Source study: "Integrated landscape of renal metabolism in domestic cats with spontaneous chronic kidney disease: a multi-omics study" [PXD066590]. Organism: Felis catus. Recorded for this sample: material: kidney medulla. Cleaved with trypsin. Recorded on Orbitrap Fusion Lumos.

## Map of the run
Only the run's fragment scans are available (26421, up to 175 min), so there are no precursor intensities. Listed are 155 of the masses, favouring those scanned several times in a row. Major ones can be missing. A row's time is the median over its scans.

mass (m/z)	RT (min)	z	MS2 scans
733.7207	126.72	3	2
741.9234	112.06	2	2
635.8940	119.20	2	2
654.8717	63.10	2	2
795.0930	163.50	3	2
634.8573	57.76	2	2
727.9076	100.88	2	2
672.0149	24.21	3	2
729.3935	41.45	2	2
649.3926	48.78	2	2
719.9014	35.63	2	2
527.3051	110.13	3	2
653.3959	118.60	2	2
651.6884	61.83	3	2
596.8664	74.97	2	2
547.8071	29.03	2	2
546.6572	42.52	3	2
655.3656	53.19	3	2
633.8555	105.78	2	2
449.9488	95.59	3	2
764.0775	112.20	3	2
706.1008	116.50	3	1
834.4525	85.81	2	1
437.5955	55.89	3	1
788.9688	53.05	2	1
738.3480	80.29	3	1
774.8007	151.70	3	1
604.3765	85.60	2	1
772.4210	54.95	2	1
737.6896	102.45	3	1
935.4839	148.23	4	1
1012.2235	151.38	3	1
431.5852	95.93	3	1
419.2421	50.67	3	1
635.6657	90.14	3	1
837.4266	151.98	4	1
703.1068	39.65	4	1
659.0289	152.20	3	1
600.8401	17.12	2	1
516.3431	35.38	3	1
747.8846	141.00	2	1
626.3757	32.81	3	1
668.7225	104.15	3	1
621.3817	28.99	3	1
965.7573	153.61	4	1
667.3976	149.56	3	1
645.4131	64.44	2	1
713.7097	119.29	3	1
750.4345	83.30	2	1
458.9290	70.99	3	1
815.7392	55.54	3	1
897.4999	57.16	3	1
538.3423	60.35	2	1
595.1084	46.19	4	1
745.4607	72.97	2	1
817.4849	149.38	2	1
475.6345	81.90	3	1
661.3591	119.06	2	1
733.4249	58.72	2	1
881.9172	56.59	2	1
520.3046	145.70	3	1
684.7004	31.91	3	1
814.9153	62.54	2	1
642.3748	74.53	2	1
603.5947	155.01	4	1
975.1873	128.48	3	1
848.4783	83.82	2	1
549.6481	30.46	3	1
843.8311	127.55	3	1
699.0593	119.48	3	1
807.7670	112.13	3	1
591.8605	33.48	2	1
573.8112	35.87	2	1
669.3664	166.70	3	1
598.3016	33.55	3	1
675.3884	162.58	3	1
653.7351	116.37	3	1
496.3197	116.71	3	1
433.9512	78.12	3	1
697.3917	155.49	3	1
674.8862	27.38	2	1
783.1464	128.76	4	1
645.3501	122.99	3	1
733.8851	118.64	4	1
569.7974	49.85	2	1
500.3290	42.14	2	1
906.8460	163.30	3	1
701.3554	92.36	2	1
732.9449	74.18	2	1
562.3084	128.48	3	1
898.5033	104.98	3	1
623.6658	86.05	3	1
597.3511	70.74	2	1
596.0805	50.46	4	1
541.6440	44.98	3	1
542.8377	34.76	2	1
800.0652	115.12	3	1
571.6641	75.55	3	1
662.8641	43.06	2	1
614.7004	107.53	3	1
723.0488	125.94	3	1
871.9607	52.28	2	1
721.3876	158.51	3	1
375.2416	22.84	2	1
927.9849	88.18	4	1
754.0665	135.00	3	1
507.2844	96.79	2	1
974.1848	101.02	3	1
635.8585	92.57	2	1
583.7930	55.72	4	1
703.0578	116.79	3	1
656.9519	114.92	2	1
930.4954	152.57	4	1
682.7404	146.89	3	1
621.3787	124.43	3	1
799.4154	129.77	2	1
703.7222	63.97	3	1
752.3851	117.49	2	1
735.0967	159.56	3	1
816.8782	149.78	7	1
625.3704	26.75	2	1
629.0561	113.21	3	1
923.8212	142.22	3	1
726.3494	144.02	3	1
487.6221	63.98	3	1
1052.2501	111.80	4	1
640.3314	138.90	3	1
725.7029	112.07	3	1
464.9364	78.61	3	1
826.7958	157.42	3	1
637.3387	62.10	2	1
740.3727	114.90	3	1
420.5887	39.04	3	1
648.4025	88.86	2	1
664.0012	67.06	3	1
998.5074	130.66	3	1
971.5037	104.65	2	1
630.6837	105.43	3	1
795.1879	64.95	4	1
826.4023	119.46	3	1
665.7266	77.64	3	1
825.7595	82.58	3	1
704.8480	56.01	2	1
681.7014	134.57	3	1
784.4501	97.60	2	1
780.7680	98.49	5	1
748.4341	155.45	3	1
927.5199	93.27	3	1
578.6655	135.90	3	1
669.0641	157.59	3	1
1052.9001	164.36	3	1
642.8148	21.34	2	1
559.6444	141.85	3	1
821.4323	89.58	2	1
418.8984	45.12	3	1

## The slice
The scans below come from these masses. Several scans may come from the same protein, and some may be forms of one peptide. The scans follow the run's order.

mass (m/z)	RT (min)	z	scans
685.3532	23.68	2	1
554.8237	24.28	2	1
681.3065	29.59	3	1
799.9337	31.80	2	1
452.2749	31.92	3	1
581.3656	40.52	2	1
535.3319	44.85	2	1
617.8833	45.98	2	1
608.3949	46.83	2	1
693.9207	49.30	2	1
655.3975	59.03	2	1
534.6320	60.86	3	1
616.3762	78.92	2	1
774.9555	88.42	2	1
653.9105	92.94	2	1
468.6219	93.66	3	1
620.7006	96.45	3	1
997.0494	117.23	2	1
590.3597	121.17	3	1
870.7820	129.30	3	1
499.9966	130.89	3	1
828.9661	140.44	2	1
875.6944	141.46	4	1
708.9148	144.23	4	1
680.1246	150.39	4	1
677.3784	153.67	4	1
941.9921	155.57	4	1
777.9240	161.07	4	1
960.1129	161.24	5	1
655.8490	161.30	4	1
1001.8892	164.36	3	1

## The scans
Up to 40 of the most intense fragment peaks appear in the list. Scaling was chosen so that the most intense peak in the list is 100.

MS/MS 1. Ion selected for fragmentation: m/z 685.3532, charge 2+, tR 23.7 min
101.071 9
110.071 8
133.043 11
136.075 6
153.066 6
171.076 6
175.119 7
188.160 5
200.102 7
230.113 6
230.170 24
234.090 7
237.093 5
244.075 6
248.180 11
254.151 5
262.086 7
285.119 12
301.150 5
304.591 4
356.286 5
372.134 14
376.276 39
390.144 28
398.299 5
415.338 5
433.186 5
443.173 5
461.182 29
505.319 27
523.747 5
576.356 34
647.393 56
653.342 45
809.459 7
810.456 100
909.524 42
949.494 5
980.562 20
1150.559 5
Assignment: C[Carbamidomethyl]TQAVYAAEK[TMT6plex]
Match confidence: confident
Annotation: 101.071 is Imm-Q, 133.043 is a1, 136.075 is Imm-Y, 200.102 is internal-QA, 230.113 is internal-TQ, 230.170 is cleaved tag, 234.090 is a2, 244.075 is b2-18, 262.086 is b2, 301.150 is internal-TQA, 372.134 is b3-18, 376.276 is y1, 390.144 is b3, 433.186 is a4, 443.173 is b4-18, 461.182 is b4, 505.319 is y2, 576.356 is y3, 647.393 is y4, 810.456 is y5, 909.524 is y6, 980.562 is y7

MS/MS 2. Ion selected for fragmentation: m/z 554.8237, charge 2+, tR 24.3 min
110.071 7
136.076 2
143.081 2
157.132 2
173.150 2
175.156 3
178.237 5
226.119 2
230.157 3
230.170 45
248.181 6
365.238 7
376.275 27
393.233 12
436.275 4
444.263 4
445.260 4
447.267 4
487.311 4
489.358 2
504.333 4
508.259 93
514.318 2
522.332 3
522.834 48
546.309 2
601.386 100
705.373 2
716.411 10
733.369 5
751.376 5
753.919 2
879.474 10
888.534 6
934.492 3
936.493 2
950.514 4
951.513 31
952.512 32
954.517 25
Assignment: not identified

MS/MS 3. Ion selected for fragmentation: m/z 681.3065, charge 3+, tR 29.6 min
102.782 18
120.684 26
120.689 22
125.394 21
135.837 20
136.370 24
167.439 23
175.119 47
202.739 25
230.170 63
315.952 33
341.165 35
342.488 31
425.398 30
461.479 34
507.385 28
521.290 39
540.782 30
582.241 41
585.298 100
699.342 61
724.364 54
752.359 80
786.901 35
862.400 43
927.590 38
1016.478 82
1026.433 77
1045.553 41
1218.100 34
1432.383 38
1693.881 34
Assignment: [TMT6plex]-YQC[Carbamidomethyl]AC[Carbamidomethyl]NPGYNPTPDR
Match confidence: confident
Annotation: 175.119 is y1, 230.170 is cleaved tag, 521.290 is b2, 585.298 is y5, 699.342 is y6, 724.364 is a4, 752.359 is b4, 862.400 is y7, 1016.478 is y9, 1026.433 is b6

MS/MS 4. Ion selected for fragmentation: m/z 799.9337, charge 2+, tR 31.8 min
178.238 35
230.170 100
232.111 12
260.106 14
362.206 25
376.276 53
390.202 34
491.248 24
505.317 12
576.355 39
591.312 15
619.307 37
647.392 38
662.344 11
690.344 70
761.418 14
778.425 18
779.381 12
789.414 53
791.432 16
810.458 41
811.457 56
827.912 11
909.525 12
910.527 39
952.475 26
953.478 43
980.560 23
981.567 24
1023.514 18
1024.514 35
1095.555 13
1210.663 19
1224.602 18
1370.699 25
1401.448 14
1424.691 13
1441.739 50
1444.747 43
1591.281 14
Relative to scan 1, this peptide measures about 229.16 Da heavier. The peaks in common include that scan's y1, y2, y3, y4, y5, y6 and y7. Moved by the same mass: that scan's b2 to 491.248, b3 to 619.307, b4 to 690.344.
Assignment: [TMT6plex]-C[Carbamidomethyl]TQAVYAAEK[TMT6plex]
Match confidence: confident
Annotation: 230.170 is cleaved tag, 362.206 is a1, 376.276 is y1, 390.202 is b1, 491.248 is b2, 505.317 is y2, 576.355 is y3, 591.312 is a3, 619.307 is b3, 647.392 is y4, 690.344 is b4, 761.418 is a5, 789.414 is b5, 810.458 is y5, 909.525 is y6, 952.475 is b6, 980.560 is y7, 981.567 is y7 M+1, 1023.514 is b7

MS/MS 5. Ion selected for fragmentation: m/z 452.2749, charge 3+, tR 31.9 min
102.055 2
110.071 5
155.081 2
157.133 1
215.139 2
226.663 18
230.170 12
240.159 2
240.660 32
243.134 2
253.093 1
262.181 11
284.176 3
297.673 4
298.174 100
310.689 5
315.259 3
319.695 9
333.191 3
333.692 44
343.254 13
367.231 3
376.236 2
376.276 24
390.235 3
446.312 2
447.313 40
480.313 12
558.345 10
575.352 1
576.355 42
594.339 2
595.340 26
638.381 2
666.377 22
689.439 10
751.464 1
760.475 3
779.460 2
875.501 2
Assignment: [TMT6plex]-LHDALEAK[TMT6plex]
Match confidence: confident
Annotation: 102.055 is Imm-E, 110.071 is Imm-H, 215.139 is internal-LE-28, 230.170 is cleaved tag, 240.660 is b2(2+), 243.134 is internal-LE, 253.093 is internal-HD, 298.174 is b3(2+), 315.259 is a1, 333.692 is b4(2+), 343.254 is b1, 376.276 is y1, 390.235 is b5(2+), 447.313 is y2, 480.313 is b2, 558.345 is y3-18, 576.355 is y3, 595.340 is b3, 638.381 is a4, 666.377 is b4, 689.439 is y4, 751.464 is a5, 760.475 is y5, 779.460 is b5, 875.501 is y6

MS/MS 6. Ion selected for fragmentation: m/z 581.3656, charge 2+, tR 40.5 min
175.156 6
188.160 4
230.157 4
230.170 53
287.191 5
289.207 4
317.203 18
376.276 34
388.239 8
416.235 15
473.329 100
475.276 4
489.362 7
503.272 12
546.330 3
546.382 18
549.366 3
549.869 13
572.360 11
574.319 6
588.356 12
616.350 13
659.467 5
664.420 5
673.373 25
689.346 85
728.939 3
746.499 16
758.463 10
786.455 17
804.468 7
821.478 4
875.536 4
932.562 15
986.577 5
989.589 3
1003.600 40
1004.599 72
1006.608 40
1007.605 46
Assignment: [TMT6plex]-GESLGIK[TMT6plex]
Match confidence: confident
Annotation: 230.170 is cleaved tag, 287.191 is b1, 376.276 is y1, 388.239 is a2, 416.235 is b2, 475.276 is a3, 489.362 is y2, 503.272 is b3, 546.382 is y3, 572.360 is parent-18(2+), 588.356 is a4, 616.350 is b4, 659.467 is y4, 673.373 is b5, 746.499 is y5, 758.463 is a6, 786.455 is b6, 875.536 is y6

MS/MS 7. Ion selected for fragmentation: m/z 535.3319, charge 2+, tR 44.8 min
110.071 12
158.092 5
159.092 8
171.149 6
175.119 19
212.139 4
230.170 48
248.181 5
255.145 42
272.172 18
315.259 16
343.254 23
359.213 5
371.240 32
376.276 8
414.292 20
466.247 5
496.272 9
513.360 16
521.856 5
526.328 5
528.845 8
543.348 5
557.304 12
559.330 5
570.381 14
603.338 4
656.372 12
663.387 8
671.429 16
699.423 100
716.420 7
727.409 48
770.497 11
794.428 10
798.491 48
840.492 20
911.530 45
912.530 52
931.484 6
Assignment: [TMT6plex]-LAVGEVPR
Match confidence: confident
Annotation: 158.092 is y1-17, 175.119 is y1, 230.170 is cleaved tag, 255.145 is y2-17, 272.172 is y2, 315.259 is a1, 343.254 is b1, 371.240 is y3, 414.292 is b2, 513.360 is b3, 526.328 is parent-18(2+), 557.304 is y5, 570.381 is b4, 656.372 is y6, 671.429 is a5, 699.423 is b5, 727.409 is y7, 770.497 is a6, 798.491 is b6

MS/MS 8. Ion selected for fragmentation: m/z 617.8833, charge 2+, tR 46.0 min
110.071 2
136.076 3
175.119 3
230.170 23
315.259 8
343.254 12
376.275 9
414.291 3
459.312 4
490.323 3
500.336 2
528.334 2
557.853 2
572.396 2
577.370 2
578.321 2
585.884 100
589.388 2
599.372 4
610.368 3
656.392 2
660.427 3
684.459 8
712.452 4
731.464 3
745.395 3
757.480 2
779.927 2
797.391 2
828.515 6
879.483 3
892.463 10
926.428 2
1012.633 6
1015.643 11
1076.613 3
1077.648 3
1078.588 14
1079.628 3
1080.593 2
Assignment: [TMT6plex]-IANAIM[Oxidation]K[TMT6plex]
Match confidence: confident
Annotation: 230.170 is cleaved tag, 315.259 is a1, 343.254 is b1, 376.275 is y1, 414.291 is b2, 459.312 is y2-64, 500.336 is a3, 528.334 is b3, 572.396 is y3-64, 585.884 is parent-64(2+), 599.372 is b4, 684.459 is a5, 712.452 is b5, 757.480 is y5-64, 828.515 is y6-64

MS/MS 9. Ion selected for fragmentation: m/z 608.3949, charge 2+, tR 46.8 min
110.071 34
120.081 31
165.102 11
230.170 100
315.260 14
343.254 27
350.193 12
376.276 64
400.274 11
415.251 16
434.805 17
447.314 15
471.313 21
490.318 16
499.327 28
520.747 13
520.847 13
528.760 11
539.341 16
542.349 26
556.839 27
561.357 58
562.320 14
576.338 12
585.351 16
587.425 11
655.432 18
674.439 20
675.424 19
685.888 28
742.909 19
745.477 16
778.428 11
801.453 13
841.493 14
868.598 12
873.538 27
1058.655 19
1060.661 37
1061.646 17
Assignment: [TMT6plex]-IQAIANK[TMT6plex]
Match confidence: confident
Annotation: 230.170 is cleaved tag, 315.260 is a1, 343.254 is b1, 376.276 is y1, 471.313 is b2, 490.318 is y2, 542.349 is b3, 561.357 is y3, 655.432 is b4, 674.439 is y4, 745.477 is y5, 873.538 is y6

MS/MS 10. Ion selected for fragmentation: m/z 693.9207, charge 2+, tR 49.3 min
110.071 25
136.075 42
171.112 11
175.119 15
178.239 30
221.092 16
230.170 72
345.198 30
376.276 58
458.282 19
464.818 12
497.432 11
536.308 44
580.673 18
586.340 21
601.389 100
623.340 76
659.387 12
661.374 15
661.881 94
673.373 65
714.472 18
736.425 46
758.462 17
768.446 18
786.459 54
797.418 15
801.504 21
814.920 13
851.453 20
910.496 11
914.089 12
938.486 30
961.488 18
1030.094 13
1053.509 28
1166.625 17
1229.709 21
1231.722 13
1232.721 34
Assignment: [TMT6plex]-DIQSLPQK[TMT6plex]
Match confidence: confident
Annotation: 230.170 is cleaved tag, 345.198 is b1, 376.276 is y1, 458.282 is b2, 586.340 is b3, 601.389 is y3, 673.373 is b4, 714.472 is y4, 758.462 is a5, 768.446 is b5-18, 786.459 is b5, 801.504 is y5

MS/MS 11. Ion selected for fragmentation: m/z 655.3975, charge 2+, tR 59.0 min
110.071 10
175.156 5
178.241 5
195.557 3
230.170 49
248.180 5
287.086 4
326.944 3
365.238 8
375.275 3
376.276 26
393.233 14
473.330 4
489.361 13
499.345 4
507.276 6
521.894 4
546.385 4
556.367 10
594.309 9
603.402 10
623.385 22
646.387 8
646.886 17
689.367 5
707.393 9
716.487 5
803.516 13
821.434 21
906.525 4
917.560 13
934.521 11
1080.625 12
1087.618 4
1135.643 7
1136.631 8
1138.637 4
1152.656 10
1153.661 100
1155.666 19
Assignment: [TMT6plex]-YNSLNLK[TMT6plex]
Match confidence: confident
Annotation: 230.170 is cleaved tag, 365.238 is a1, 376.276 is y1, 393.233 is b1, 489.361 is y2, 507.276 is b2, 594.309 is b3, 603.402 is y3, 646.387 is parent-18(2+), 646.886 is parent-17(2+), 707.393 is b4, 716.487 is y4, 803.516 is y5, 821.434 is b5, 906.525 is a6, 917.560 is y6, 934.521 is b6

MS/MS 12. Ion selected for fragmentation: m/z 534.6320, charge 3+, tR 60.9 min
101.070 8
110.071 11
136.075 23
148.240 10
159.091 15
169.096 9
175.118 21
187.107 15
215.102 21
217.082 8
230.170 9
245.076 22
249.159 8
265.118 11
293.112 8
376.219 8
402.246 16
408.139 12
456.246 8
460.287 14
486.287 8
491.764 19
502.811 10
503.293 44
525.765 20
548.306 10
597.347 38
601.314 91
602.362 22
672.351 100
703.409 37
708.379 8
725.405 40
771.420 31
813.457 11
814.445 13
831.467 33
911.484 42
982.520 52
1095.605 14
Assignment: [TMT6plex]-AGGADAVQTVTGGLR
Match confidence: confident
Annotation: 101.070 is Imm-Q, 175.118 is y1, 230.170 is cleaved tag, 402.246 is y4, 486.287 is b4, 503.293 is y5, 601.314 is b5, 602.362 is y6, 672.351 is b6, 703.409 is y7, 771.420 is b7, 813.457 is y8-18, 814.445 is y8-17, 831.467 is y8, 982.520 is b9-18

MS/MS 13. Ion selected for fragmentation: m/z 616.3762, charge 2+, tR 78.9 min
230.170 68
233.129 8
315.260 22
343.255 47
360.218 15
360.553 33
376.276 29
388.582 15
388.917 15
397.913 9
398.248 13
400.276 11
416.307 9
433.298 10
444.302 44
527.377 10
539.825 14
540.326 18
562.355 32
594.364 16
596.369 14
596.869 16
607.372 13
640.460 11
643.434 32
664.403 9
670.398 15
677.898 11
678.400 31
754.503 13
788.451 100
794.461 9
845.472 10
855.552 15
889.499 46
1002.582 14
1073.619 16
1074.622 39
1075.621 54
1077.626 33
Assignment: unknown

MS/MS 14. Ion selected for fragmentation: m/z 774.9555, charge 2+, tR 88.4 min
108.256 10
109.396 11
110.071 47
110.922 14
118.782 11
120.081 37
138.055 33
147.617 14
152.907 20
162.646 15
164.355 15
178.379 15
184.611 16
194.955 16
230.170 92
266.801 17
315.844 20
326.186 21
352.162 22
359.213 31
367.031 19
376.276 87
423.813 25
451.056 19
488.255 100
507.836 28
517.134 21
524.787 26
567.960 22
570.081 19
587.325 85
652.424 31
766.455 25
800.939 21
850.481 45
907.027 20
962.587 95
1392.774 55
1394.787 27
Assignment: [TMT6plex]-EEVPVNYLK[TMT6plex]
Match confidence: confident
Annotation: 230.170 is cleaved tag, 359.213 is b1, 376.276 is y1, 488.255 is b2, 587.325 is b3, 652.424 is y3, 962.587 is y6

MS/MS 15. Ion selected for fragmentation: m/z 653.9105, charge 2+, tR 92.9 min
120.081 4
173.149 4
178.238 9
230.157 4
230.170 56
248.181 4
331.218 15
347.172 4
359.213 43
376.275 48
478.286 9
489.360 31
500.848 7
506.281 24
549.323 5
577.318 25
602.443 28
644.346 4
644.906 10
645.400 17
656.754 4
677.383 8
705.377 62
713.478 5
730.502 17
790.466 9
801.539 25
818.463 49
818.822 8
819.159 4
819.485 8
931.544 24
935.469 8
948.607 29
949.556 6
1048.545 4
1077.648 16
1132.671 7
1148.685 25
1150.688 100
Assignment: [TMT6plex]-EFAQIIK[TMT6plex]
Match confidence: confident
Annotation: 120.081 is Imm-F, 230.170 is cleaved tag, 331.218 is a1, 347.172 is internal-FAQ, 359.213 is b1, 376.275 is y1, 478.286 is a2, 489.360 is y2, 506.281 is b2, 549.323 is a3, 577.318 is b3, 602.443 is y3, 644.906 is parent-18(2+), 645.400 is parent-17(2+), 677.383 is a4, 705.377 is b4, 713.478 is y4-17, 730.502 is y4, 790.466 is a5, 801.539 is y5, 818.463 is b5, 931.544 is b6, 948.607 is y6

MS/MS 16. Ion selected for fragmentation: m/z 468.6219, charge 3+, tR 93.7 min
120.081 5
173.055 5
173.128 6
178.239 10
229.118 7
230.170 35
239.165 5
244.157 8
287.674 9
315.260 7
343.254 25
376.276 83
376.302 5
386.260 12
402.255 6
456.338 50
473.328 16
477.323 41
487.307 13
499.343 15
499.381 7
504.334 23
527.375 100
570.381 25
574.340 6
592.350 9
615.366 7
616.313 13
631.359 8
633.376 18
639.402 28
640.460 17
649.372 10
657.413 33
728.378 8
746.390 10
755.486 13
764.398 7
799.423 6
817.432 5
Assignment: [TMT6plex]-IIALDGDTK[TMT6plex]
Match confidence: confident
Annotation: 173.055 is internal-DG, 229.118 is internal-LD, 230.170 is cleaved tag, 239.165 is y2(2+), 287.674 is y3-18(2+), 315.260 is a1, 343.254 is b1, 376.276 is y1, 456.338 is b2, 477.323 is y2, 499.381 is a3, 527.375 is b3, 574.340 is y3-18, 592.350 is y3, 631.359 is y4-18, 640.460 is b4, 649.372 is y4, 746.390 is y5-18, 755.486 is b5, 764.398 is y5

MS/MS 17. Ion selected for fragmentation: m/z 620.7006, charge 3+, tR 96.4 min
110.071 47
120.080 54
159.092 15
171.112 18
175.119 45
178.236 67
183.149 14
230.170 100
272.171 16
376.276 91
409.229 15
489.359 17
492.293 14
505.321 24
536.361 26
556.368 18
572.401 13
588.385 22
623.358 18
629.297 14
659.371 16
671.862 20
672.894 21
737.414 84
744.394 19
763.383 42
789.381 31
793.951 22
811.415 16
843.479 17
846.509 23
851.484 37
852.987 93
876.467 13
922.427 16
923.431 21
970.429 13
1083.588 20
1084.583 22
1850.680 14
Assignment: [TMT6plex]-SEEVDK[TMT6plex]VVEIVR
Match confidence: probable
Annotation: 175.119 is y1, 230.170 is cleaved tag, 536.361 is y7(2+), 623.358 is b7(2+), 672.894 is b8(2+), 737.414 is b9(2+), 789.381 is b5, 793.951 is b10(2+), 843.479 is b11(2+)

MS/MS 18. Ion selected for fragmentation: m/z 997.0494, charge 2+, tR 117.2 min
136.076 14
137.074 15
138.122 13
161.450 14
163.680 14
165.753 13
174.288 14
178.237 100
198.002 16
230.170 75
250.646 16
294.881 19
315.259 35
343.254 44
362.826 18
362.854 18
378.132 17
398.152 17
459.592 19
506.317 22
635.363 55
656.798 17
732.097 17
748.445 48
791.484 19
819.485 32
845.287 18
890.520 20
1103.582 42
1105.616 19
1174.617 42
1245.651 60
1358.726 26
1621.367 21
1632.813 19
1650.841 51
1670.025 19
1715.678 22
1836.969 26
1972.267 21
Assignment: [TMT6plex]-IYELAAGGTAVGTGLNTR
Match confidence: probable
Annotation: 136.076 is Imm-Y, 230.170 is cleaved tag, 315.259 is a1, 343.254 is b1, 506.317 is b2, 635.363 is b3, 748.445 is b4, 791.484 is a5, 819.485 is b5, 890.520 is b6, 1103.582 is y12, 1105.616 is b9, 1174.617 is y13, 1245.651 is y14, 1358.726 is y15, 1632.813 is y17-18, 1650.841 is y17

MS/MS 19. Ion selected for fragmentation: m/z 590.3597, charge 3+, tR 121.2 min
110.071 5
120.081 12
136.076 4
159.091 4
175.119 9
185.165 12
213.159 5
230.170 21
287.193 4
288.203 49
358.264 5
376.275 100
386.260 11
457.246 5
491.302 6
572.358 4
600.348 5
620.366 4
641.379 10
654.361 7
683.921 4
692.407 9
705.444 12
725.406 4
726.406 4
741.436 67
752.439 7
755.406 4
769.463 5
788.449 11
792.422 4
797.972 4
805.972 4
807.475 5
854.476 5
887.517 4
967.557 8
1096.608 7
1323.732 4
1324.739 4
Assignment: [TMT6plex]-GVPTGFVLPIRDIR
Match confidence: confident
Annotation: 120.081 is Imm-F, 175.119 is y1, 185.165 is internal-VL-28, 213.159 is internal-VL, 230.170 is cleaved tag, 287.193 is b1, 288.203 is y2, 358.264 is a2, 386.260 is b2, 641.379 is b5, 683.921 is b11(2+), 692.407 is y12(2+), 741.436 is b12(2+), 752.439 is y6-17, 769.463 is y6, 788.449 is b6, 797.972 is b13(2+), 887.517 is b7

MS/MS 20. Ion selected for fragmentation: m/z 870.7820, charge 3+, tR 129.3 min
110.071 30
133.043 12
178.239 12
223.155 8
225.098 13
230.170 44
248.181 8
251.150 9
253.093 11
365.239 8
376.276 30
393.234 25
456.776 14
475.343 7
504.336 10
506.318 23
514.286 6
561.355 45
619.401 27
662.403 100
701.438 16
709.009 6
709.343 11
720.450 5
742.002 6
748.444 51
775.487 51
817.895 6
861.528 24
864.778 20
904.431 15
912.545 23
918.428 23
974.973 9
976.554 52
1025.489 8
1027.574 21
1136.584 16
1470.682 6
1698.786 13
Assignment: [TMT6plex]-YILELDC[Carbamidomethyl]C[Carbamidomethyl]SSLDHLTGQK[TMT6plex]
Match confidence: confident
Annotation: 110.071 is Imm-H, 133.043 is Imm-C(cam), 223.155 is internal-HL-28, 225.098 is internal-DH-28, 230.170 is cleaved tag, 251.150 is internal-HL, 253.093 is internal-DH, 365.239 is a1, 376.276 is y1, 393.234 is b1, 456.776 is y6(2+), 504.336 is y2, 506.318 is b2, 514.286 is y7(2+), 561.355 is y3, 619.401 is b3, 662.403 is y4, 720.450 is a4, 748.444 is b4, 775.487 is y5, 817.895 is y12(2+), 861.528 is b5, 864.778 is parent-18(3+), 912.545 is y6, 918.428 is b13(2+), 974.973 is b14(2+), 976.554 is b6, 1025.489 is b15(2+), 1027.574 is y7, 1136.584 is b7, 1470.682 is b10, 1698.786 is b12

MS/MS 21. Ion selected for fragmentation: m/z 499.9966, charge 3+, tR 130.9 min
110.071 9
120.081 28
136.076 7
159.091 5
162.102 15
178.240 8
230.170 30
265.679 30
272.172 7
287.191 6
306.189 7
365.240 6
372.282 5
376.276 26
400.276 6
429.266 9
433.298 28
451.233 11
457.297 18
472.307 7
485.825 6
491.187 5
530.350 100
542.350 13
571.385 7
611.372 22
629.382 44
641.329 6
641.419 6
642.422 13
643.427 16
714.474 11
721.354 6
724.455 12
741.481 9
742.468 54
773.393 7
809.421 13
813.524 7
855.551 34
Assignment: [TMT6plex]-AAGISLLIPGK[TMT6plex]
Match confidence: confident
Annotation: 230.170 is cleaved tag, 265.679 is y3(2+), 376.276 is y1, 429.266 is b3, 433.298 is y2, 530.350 is y3, 542.350 is b4, 611.372 is b5-18, 629.382 is b5, 714.474 is a6, 724.455 is b6-18, 742.468 is b6, 855.551 is b7

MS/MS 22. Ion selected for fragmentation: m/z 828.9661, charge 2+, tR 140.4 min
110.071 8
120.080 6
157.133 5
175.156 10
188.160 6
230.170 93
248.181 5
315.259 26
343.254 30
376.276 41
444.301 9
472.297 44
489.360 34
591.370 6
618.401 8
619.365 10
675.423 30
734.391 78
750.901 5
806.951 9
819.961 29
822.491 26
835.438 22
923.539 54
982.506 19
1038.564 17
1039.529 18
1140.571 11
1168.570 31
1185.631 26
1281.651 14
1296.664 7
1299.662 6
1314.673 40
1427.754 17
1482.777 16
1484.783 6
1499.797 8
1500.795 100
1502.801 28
Assignment: [TMT6plex]-IEFDTFGELK[TMT6plex]
Match confidence: confident
Annotation: 120.080 is Imm-F, 230.170 is cleaved tag, 315.259 is a1, 343.254 is b1, 376.276 is y1, 444.301 is a2, 472.297 is b2, 489.360 is y2, 591.370 is a3, 618.401 is y3, 619.365 is b3, 675.423 is y4, 734.391 is b4, 819.961 is parent-18(2+), 822.491 is y5, 835.438 is b5, 923.539 is y6, 982.506 is b6, 1038.564 is y7, 1039.529 is b7, 1140.571 is a8, 1168.570 is b8, 1185.631 is y8, 1281.651 is b9, 1296.664 is y9-18, 1314.673 is y9

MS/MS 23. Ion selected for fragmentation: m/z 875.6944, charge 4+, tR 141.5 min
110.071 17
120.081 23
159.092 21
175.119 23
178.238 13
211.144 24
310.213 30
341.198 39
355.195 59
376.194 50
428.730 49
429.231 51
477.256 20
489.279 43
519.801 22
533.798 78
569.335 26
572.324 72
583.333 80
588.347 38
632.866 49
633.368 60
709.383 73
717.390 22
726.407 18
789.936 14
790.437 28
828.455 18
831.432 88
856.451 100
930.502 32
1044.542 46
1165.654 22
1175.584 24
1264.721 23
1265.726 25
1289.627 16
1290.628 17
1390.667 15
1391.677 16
Assignment: [TMT6plex]-LNDHFPLVVWQTGSGTQTNMNVNEVISNR
Match confidence: confident
Annotation: 110.071 is Imm-H, 120.081 is Imm-F, 159.092 is Imm-W, 175.119 is y1, 211.144 is internal-PL, 310.213 is internal-PLV, 355.195 is b4(2+), 376.194 is y3, 428.730 is b5(2+), 429.231 is internal-EVIS, 477.256 is b6(2+), 489.279 is y4, 533.798 is b7(2+), 572.324 is b3, 583.333 is b8(2+), 588.347 is y5, 632.866 is b9(2+), 633.368 is b9(2+) M+1, 709.383 is b4, 717.390 is y6, 789.936 is b11(2+), 828.455 is a5, 831.432 is y7, 856.451 is b5, 930.502 is y8, 1044.542 is y9, 1165.654 is b8, 1175.584 is y10, 1264.721 is b9, 1265.726 is b9 M+1, 1289.627 is y11, 1290.628 is y11 M+1, 1390.667 is y12, 1391.677 is y12 M+1

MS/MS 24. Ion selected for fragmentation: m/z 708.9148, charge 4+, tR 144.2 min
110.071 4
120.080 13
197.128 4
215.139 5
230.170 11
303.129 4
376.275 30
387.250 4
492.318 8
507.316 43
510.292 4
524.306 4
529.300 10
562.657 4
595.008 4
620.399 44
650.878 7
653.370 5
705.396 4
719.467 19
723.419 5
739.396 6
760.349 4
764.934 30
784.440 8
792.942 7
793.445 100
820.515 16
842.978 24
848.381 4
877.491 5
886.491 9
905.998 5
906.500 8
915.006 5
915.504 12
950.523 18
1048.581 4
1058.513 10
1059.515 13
Assignment: [TMT6plex]-K[TMT6plex]GEPISTEDLGVSGALTVLMK[TMT6plex]
Match confidence: confident
Annotation: 197.128 is internal-LT-18, 215.139 is internal-LT, 230.170 is cleaved tag, 376.275 is y1, 387.250 is b3(2+), 492.318 is b5(2+), 507.316 is y2, 620.399 is y3, 650.878 is b8(2+), 719.467 is y4, 764.934 is b10(2+), 784.440 is b11-18(2+), 793.445 is b11(2+), 820.515 is y5, 842.978 is b12(2+), 877.491 is b13-18(2+), 886.491 is b13(2+), 905.998 is b14-18(2+), 906.500 is b14-17(2+), 915.006 is b14(2+), 915.504 is b14(2+) M+1, 950.523 is b15(2+), 1048.581 is b17-18(2+)

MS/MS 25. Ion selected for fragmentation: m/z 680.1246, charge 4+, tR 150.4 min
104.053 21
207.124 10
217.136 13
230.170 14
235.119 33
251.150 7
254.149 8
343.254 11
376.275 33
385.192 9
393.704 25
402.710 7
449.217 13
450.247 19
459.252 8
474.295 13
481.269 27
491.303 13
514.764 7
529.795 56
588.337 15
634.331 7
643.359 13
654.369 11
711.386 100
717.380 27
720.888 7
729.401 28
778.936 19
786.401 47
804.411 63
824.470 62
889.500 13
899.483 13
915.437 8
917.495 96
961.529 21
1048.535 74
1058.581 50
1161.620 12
Assignment: [TMT6plex]-LMNESLMLVTALNPHIGYDK[TMT6plex]
Match confidence: confident
Annotation: 104.053 is Imm-M, 207.124 is internal-PH-28, 230.170 is cleaved tag, 235.119 is internal-PH, 251.150 is internal-HI, 343.254 is b1, 376.275 is y1, 474.295 is b2, 481.269 is y6(2+), 491.303 is y2, 529.795 is y7(2+), 588.337 is b3, 643.359 is y9(2+), 654.369 is y3, 711.386 is y4, 717.380 is b4, 720.888 is y11-17(2+), 729.401 is y11(2+), 778.936 is y12(2+), 786.401 is b5-18, 804.411 is b5, 824.470 is y5, 889.500 is a6, 899.483 is b6-18, 917.495 is b6, 961.529 is y6, 1048.535 is b7, 1058.581 is y7, 1161.620 is b8

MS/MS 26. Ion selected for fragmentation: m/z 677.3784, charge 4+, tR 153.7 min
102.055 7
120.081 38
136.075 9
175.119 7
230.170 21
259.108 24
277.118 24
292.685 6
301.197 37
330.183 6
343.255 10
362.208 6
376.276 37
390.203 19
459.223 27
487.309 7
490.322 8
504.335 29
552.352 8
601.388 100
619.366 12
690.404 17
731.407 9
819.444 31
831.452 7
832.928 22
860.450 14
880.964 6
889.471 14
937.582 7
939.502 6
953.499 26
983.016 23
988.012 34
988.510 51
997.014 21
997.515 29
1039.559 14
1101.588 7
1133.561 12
Assignment: [TMT6plex]-LFEAEAQDLFRDIQSLPQK[TMT6plex]
Match confidence: confident
Annotation: 102.055 is Imm-E, 120.081 is Imm-F, 230.170 is cleaved tag, 259.108 is internal-FE-18, 277.118 is internal-FE, 292.685 is y3-17(2+), 301.197 is y3(2+), 343.255 is b1, 376.276 is y1, 487.309 is y2-17, 490.322 is b2, 504.335 is y2, 601.388 is y3, 619.366 is b3, 690.404 is b4, 819.444 is b5, 832.928 is b12(2+), 880.964 is b13-17(2+), 889.471 is b13(2+), 953.499 is b14(2+), 988.012 is b15-18(2+), 988.510 is b15-17(2+), 997.014 is b15(2+), 997.515 is b15(2+) M+1, 1133.561 is b8

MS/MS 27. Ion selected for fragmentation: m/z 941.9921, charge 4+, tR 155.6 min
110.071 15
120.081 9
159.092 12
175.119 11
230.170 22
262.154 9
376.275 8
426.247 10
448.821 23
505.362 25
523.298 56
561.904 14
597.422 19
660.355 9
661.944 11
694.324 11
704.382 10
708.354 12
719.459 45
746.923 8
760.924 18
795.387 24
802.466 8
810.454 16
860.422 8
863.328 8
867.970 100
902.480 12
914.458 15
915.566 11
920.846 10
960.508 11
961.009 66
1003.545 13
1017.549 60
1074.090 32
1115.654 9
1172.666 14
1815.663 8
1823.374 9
Assignment: [TMT6plex]-YDADLENK[TMT6plex]LVDWIILQC[Carbamidomethyl]AEDIEHPPPGR
Match confidence: probable
Annotation: 110.071 is Imm-H, 159.092 is Imm-W, 175.119 is y1, 230.170 is cleaved tag, 262.154 is y5(2+), 426.247 is y4, 523.298 is y5, 660.355 is y6, 694.324 is b4, 704.382 is b8(2+), 760.924 is b9(2+), 810.454 is b10(2+), 867.970 is b11(2+), 902.480 is y8, 914.458 is y16-17(2+), 961.009 is b12(2+), 1017.549 is b13(2+), 1074.090 is b14(2+)

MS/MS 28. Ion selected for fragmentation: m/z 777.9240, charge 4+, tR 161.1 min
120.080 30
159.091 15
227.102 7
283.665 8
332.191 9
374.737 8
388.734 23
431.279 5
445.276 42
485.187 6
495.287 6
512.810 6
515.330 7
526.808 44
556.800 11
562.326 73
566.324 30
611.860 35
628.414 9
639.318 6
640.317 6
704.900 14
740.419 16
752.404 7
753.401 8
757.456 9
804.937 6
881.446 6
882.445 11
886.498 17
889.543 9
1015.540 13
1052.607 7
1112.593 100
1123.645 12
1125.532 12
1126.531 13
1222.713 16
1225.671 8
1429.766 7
Assignment: [TMT6plex]-GHAAPILYAVWAEAGFLPEEELLNLR
Match confidence: confident
Annotation: 120.080 is Imm-F, 159.091 is Imm-W, 227.102 is internal-PE, 283.665 is b4(2+), 332.191 is b5(2+), 388.734 is b6(2+), 445.276 is b7(2+), 485.187 is internal-PEEE, 495.287 is b3, 515.330 is y4, 526.808 is b8(2+), 556.800 is y9(2+), 562.326 is b9(2+), 566.324 is b4, 611.860 is b10(2+), 628.414 is y5, 704.900 is b11(2+), 740.419 is b12(2+), 757.456 is y6, 804.937 is b13(2+), 886.498 is y7, 889.543 is b7, 1015.540 is y8, 1052.607 is b8, 1112.593 is y9, 1123.645 is b9, 1222.713 is b10, 1225.671 is y10, 1429.766 is y12

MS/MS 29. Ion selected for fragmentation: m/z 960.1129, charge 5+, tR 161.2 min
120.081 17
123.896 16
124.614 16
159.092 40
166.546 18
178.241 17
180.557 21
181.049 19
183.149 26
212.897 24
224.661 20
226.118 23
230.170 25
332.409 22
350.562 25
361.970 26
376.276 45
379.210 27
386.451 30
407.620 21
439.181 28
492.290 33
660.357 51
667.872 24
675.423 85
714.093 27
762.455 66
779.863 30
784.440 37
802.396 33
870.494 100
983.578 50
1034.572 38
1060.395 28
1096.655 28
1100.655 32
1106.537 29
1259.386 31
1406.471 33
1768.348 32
Assignment: [TMT6plex]-EGPFPLILLPQFGGYWIEGTNHEITSIPETEPLQSPTTK[TMT6plex] via the M+1 peak
Match confidence: possible
Annotation: 120.081 is Imm-F, 159.092 is Imm-W, 230.170 is cleaved tag, 376.276 is y1, 660.357 is b4, 675.423 is y4, 762.455 is y5, 870.494 is b6, 983.578 is b7, 1096.655 is b8, 1100.655 is y8

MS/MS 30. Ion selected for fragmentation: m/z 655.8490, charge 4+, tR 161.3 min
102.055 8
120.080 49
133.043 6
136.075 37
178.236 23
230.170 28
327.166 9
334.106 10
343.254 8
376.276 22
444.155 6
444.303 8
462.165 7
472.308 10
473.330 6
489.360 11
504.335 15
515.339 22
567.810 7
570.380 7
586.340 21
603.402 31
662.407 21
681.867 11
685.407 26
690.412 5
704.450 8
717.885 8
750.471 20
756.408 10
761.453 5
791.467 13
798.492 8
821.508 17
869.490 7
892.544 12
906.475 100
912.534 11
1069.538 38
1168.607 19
Assignment: [TMT6plex]-ITAFEDYVQSMDVAAFNK[TMT6plex]I
Match confidence: confident
Annotation: 102.055 is Imm-E, 120.080 is Imm-F, 136.075 is Imm-Y, 230.170 is cleaved tag, 334.106 is internal-SMD, 343.254 is b1, 444.303 is b2, 462.165 is internal-QSMD, 472.308 is internal-NK[TMT6plex], 489.360 is y2, 515.339 is b3, 603.402 is y3, 662.407 is b4, 690.412 is internal-AFNK[TMT6plex], 717.885 is y11-18(2+), 750.471 is y4, 821.508 is y5, 892.544 is y6, 906.475 is b6, 1069.538 is b7, 1168.607 is b8

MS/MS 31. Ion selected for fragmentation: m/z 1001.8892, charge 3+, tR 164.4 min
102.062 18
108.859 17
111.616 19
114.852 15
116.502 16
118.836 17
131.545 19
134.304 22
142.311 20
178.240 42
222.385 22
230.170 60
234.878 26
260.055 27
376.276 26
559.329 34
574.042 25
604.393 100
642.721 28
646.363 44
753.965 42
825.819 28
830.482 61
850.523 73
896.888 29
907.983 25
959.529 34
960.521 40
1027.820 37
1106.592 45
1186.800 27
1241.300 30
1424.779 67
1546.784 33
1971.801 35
Assignment: [TMT6plex]-TLDSLAEFFEDLADK[TMT6plex]PYTLK[TMT6plex]
Match confidence: probable
Annotation: 230.170 is cleaved tag, 376.276 is y1, 559.329 is b3, 604.393 is y6(2+), 646.363 is b4, 753.965 is y9(2+), 830.482 is b6, 850.523 is y5, 959.529 is b7, 1106.592 is b8

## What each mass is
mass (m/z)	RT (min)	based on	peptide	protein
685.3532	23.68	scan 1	C[Carbamidomethyl]TQAVYAAEK[TMT6plex]	CSRP1
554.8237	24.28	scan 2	not assigned	-
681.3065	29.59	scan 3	[TMT6plex]-YQC[Carbamidomethyl]AC[Carbamidomethyl]NPGYNPTPDR	FBN1
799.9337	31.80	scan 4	[TMT6plex]-C[Carbamidomethyl]TQAVYAAEK[TMT6plex]	CSRP1
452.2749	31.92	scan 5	[TMT6plex]-LHDALEAK[TMT6plex]	Fumarate hydratase, mitochondrial (A0ABI7WHS5)
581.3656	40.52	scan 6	[TMT6plex]-GESLGIK[TMT6plex]	CSRP1
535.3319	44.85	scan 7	[TMT6plex]-LAVGEVPR	TKT
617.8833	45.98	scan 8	[TMT6plex]-IANAIM[Oxidation]K[TMT6plex]	Fumarate hydratase, mitochondrial (A0ABI7WHS5)
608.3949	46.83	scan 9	[TMT6plex]-IQAIANK[TMT6plex]	BDH1
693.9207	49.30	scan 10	[TMT6plex]-DIQSLPQK[TMT6plex]	EHD4
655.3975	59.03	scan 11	[TMT6plex]-YNSLNLK[TMT6plex]	MTHFD1
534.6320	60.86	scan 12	[TMT6plex]-AGGADAVQTVTGGLR	EHD4
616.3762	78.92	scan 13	not assigned	-
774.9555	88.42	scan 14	[TMT6plex]-EEVPVNYLK[TMT6plex]	HEXA
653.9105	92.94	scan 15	[TMT6plex]-EFAQIIK[TMT6plex]	Fumarate hydratase, mitochondrial (A0ABI7WHS5)
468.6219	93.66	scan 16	[TMT6plex]-IIALDGDTK[TMT6plex]	TKT
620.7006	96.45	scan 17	[TMT6plex]-SEEVDK[TMT6plex]VVEIVR	BDH1
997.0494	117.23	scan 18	[TMT6plex]-IYELAAGGTAVGTGLNTR	Fumarate hydratase, mitochondrial (A0ABI7WHS5)
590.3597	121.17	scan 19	[TMT6plex]-GVPTGFVLPIRDIR	MTHFD1
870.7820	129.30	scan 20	[TMT6plex]-YILELDC[Carbamidomethyl]C[Carbamidomethyl]SSLDHLTGQK[TMT6plex]	RFTN1
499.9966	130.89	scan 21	[TMT6plex]-AAGISLLIPGK[TMT6plex]	RAP1GAP
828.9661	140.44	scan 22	[TMT6plex]-IEFDTFGELK[TMT6plex]	Fumarate hydratase, mitochondrial (A0ABI7WHS5)
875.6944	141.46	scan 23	[TMT6plex]-LNDHFPLVVWQTGSGTQTNMNVNEVISNR	Fumarate hydratase, mitochondrial (A0ABI7WHS5)
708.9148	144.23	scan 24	[TMT6plex]-K[TMT6plex]GEPISTEDLGVSGALTVLMK[TMT6plex]	MTHFD1
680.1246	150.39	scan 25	[TMT6plex]-LMNESLMLVTALNPHIGYDK[TMT6plex]	Fumarate hydratase, mitochondrial (A0ABI7WHS5)
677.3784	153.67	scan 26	[TMT6plex]-LFEAEAQDLFRDIQSLPQK[TMT6plex]	EHD4
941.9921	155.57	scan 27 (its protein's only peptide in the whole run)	[TMT6plex]-YDADLENK[TMT6plex]LVDWIILQC[Carbamidomethyl]AEDIEHPPPGR	TAGLN3 (rests on one peptide)
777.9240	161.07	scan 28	[TMT6plex]-GHAAPILYAVWAEAGFLPEEELLNLR	TKT
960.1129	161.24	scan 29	[TMT6plex]-EGPFPLILLPQFGGYWIEGTNHEITSIPETEPLQSPTTK[TMT6plex] via the M+1 peak (uncertain)	RAP1GAP, if the peptide is right
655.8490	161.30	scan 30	[TMT6plex]-ITAFEDYVQSMDVAAFNK[TMT6plex]I	EEF1B2
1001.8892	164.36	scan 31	[TMT6plex]-TLDSLAEFFEDLADK[TMT6plex]PYTLK[TMT6plex]	TJP2

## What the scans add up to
- Scans 1, 4 and 6: 2 peptides of Cysteine and glycine-rich protein 1 (CSRP1, A0ABI7W8H2). These scans cover residues 139-145 and 176-185 of its 247 residues.
- Scans 5, 8, 15, 18, 22, 23 and 25: 7 peptides of Fumarate hydratase, mitochondrial (FH, A0ABI7WHS5). These scans cover residues 74-83, 138-144, 154-182, 236-243, 246-252, 291-308 and 470-489 of its 532 residues.
- Scans 7, 16 and 28: 3 peptides of Transketolase (TKT, A0ABI7YVR3). These scans cover residues 76-101, 398-406 and 650-657 of its 686 residues.
- Scans 9 and 17: 2 peptides of D-beta-hydroxybutyrate dehydrogenase, mitochondrial (BDH1, A0ABI7XA18). These scans cover residues 156-167 and 292-298 of its 382 residues.
- Scans 10, 12 and 26: 3 peptides of EH domain containing 4 (EHD4, A0ABI7XMM9). These scans cover residues 15-29 and 302-320 of its 570 residues.
- Scans 11, 19 and 24: 3 peptides of C-1-tetrahydrofolate synthase, cytoplasmic (MTHFD1, A0ABI8A560). These scans cover residues 307-313, 596-616 and 879-892 of its 935 residues.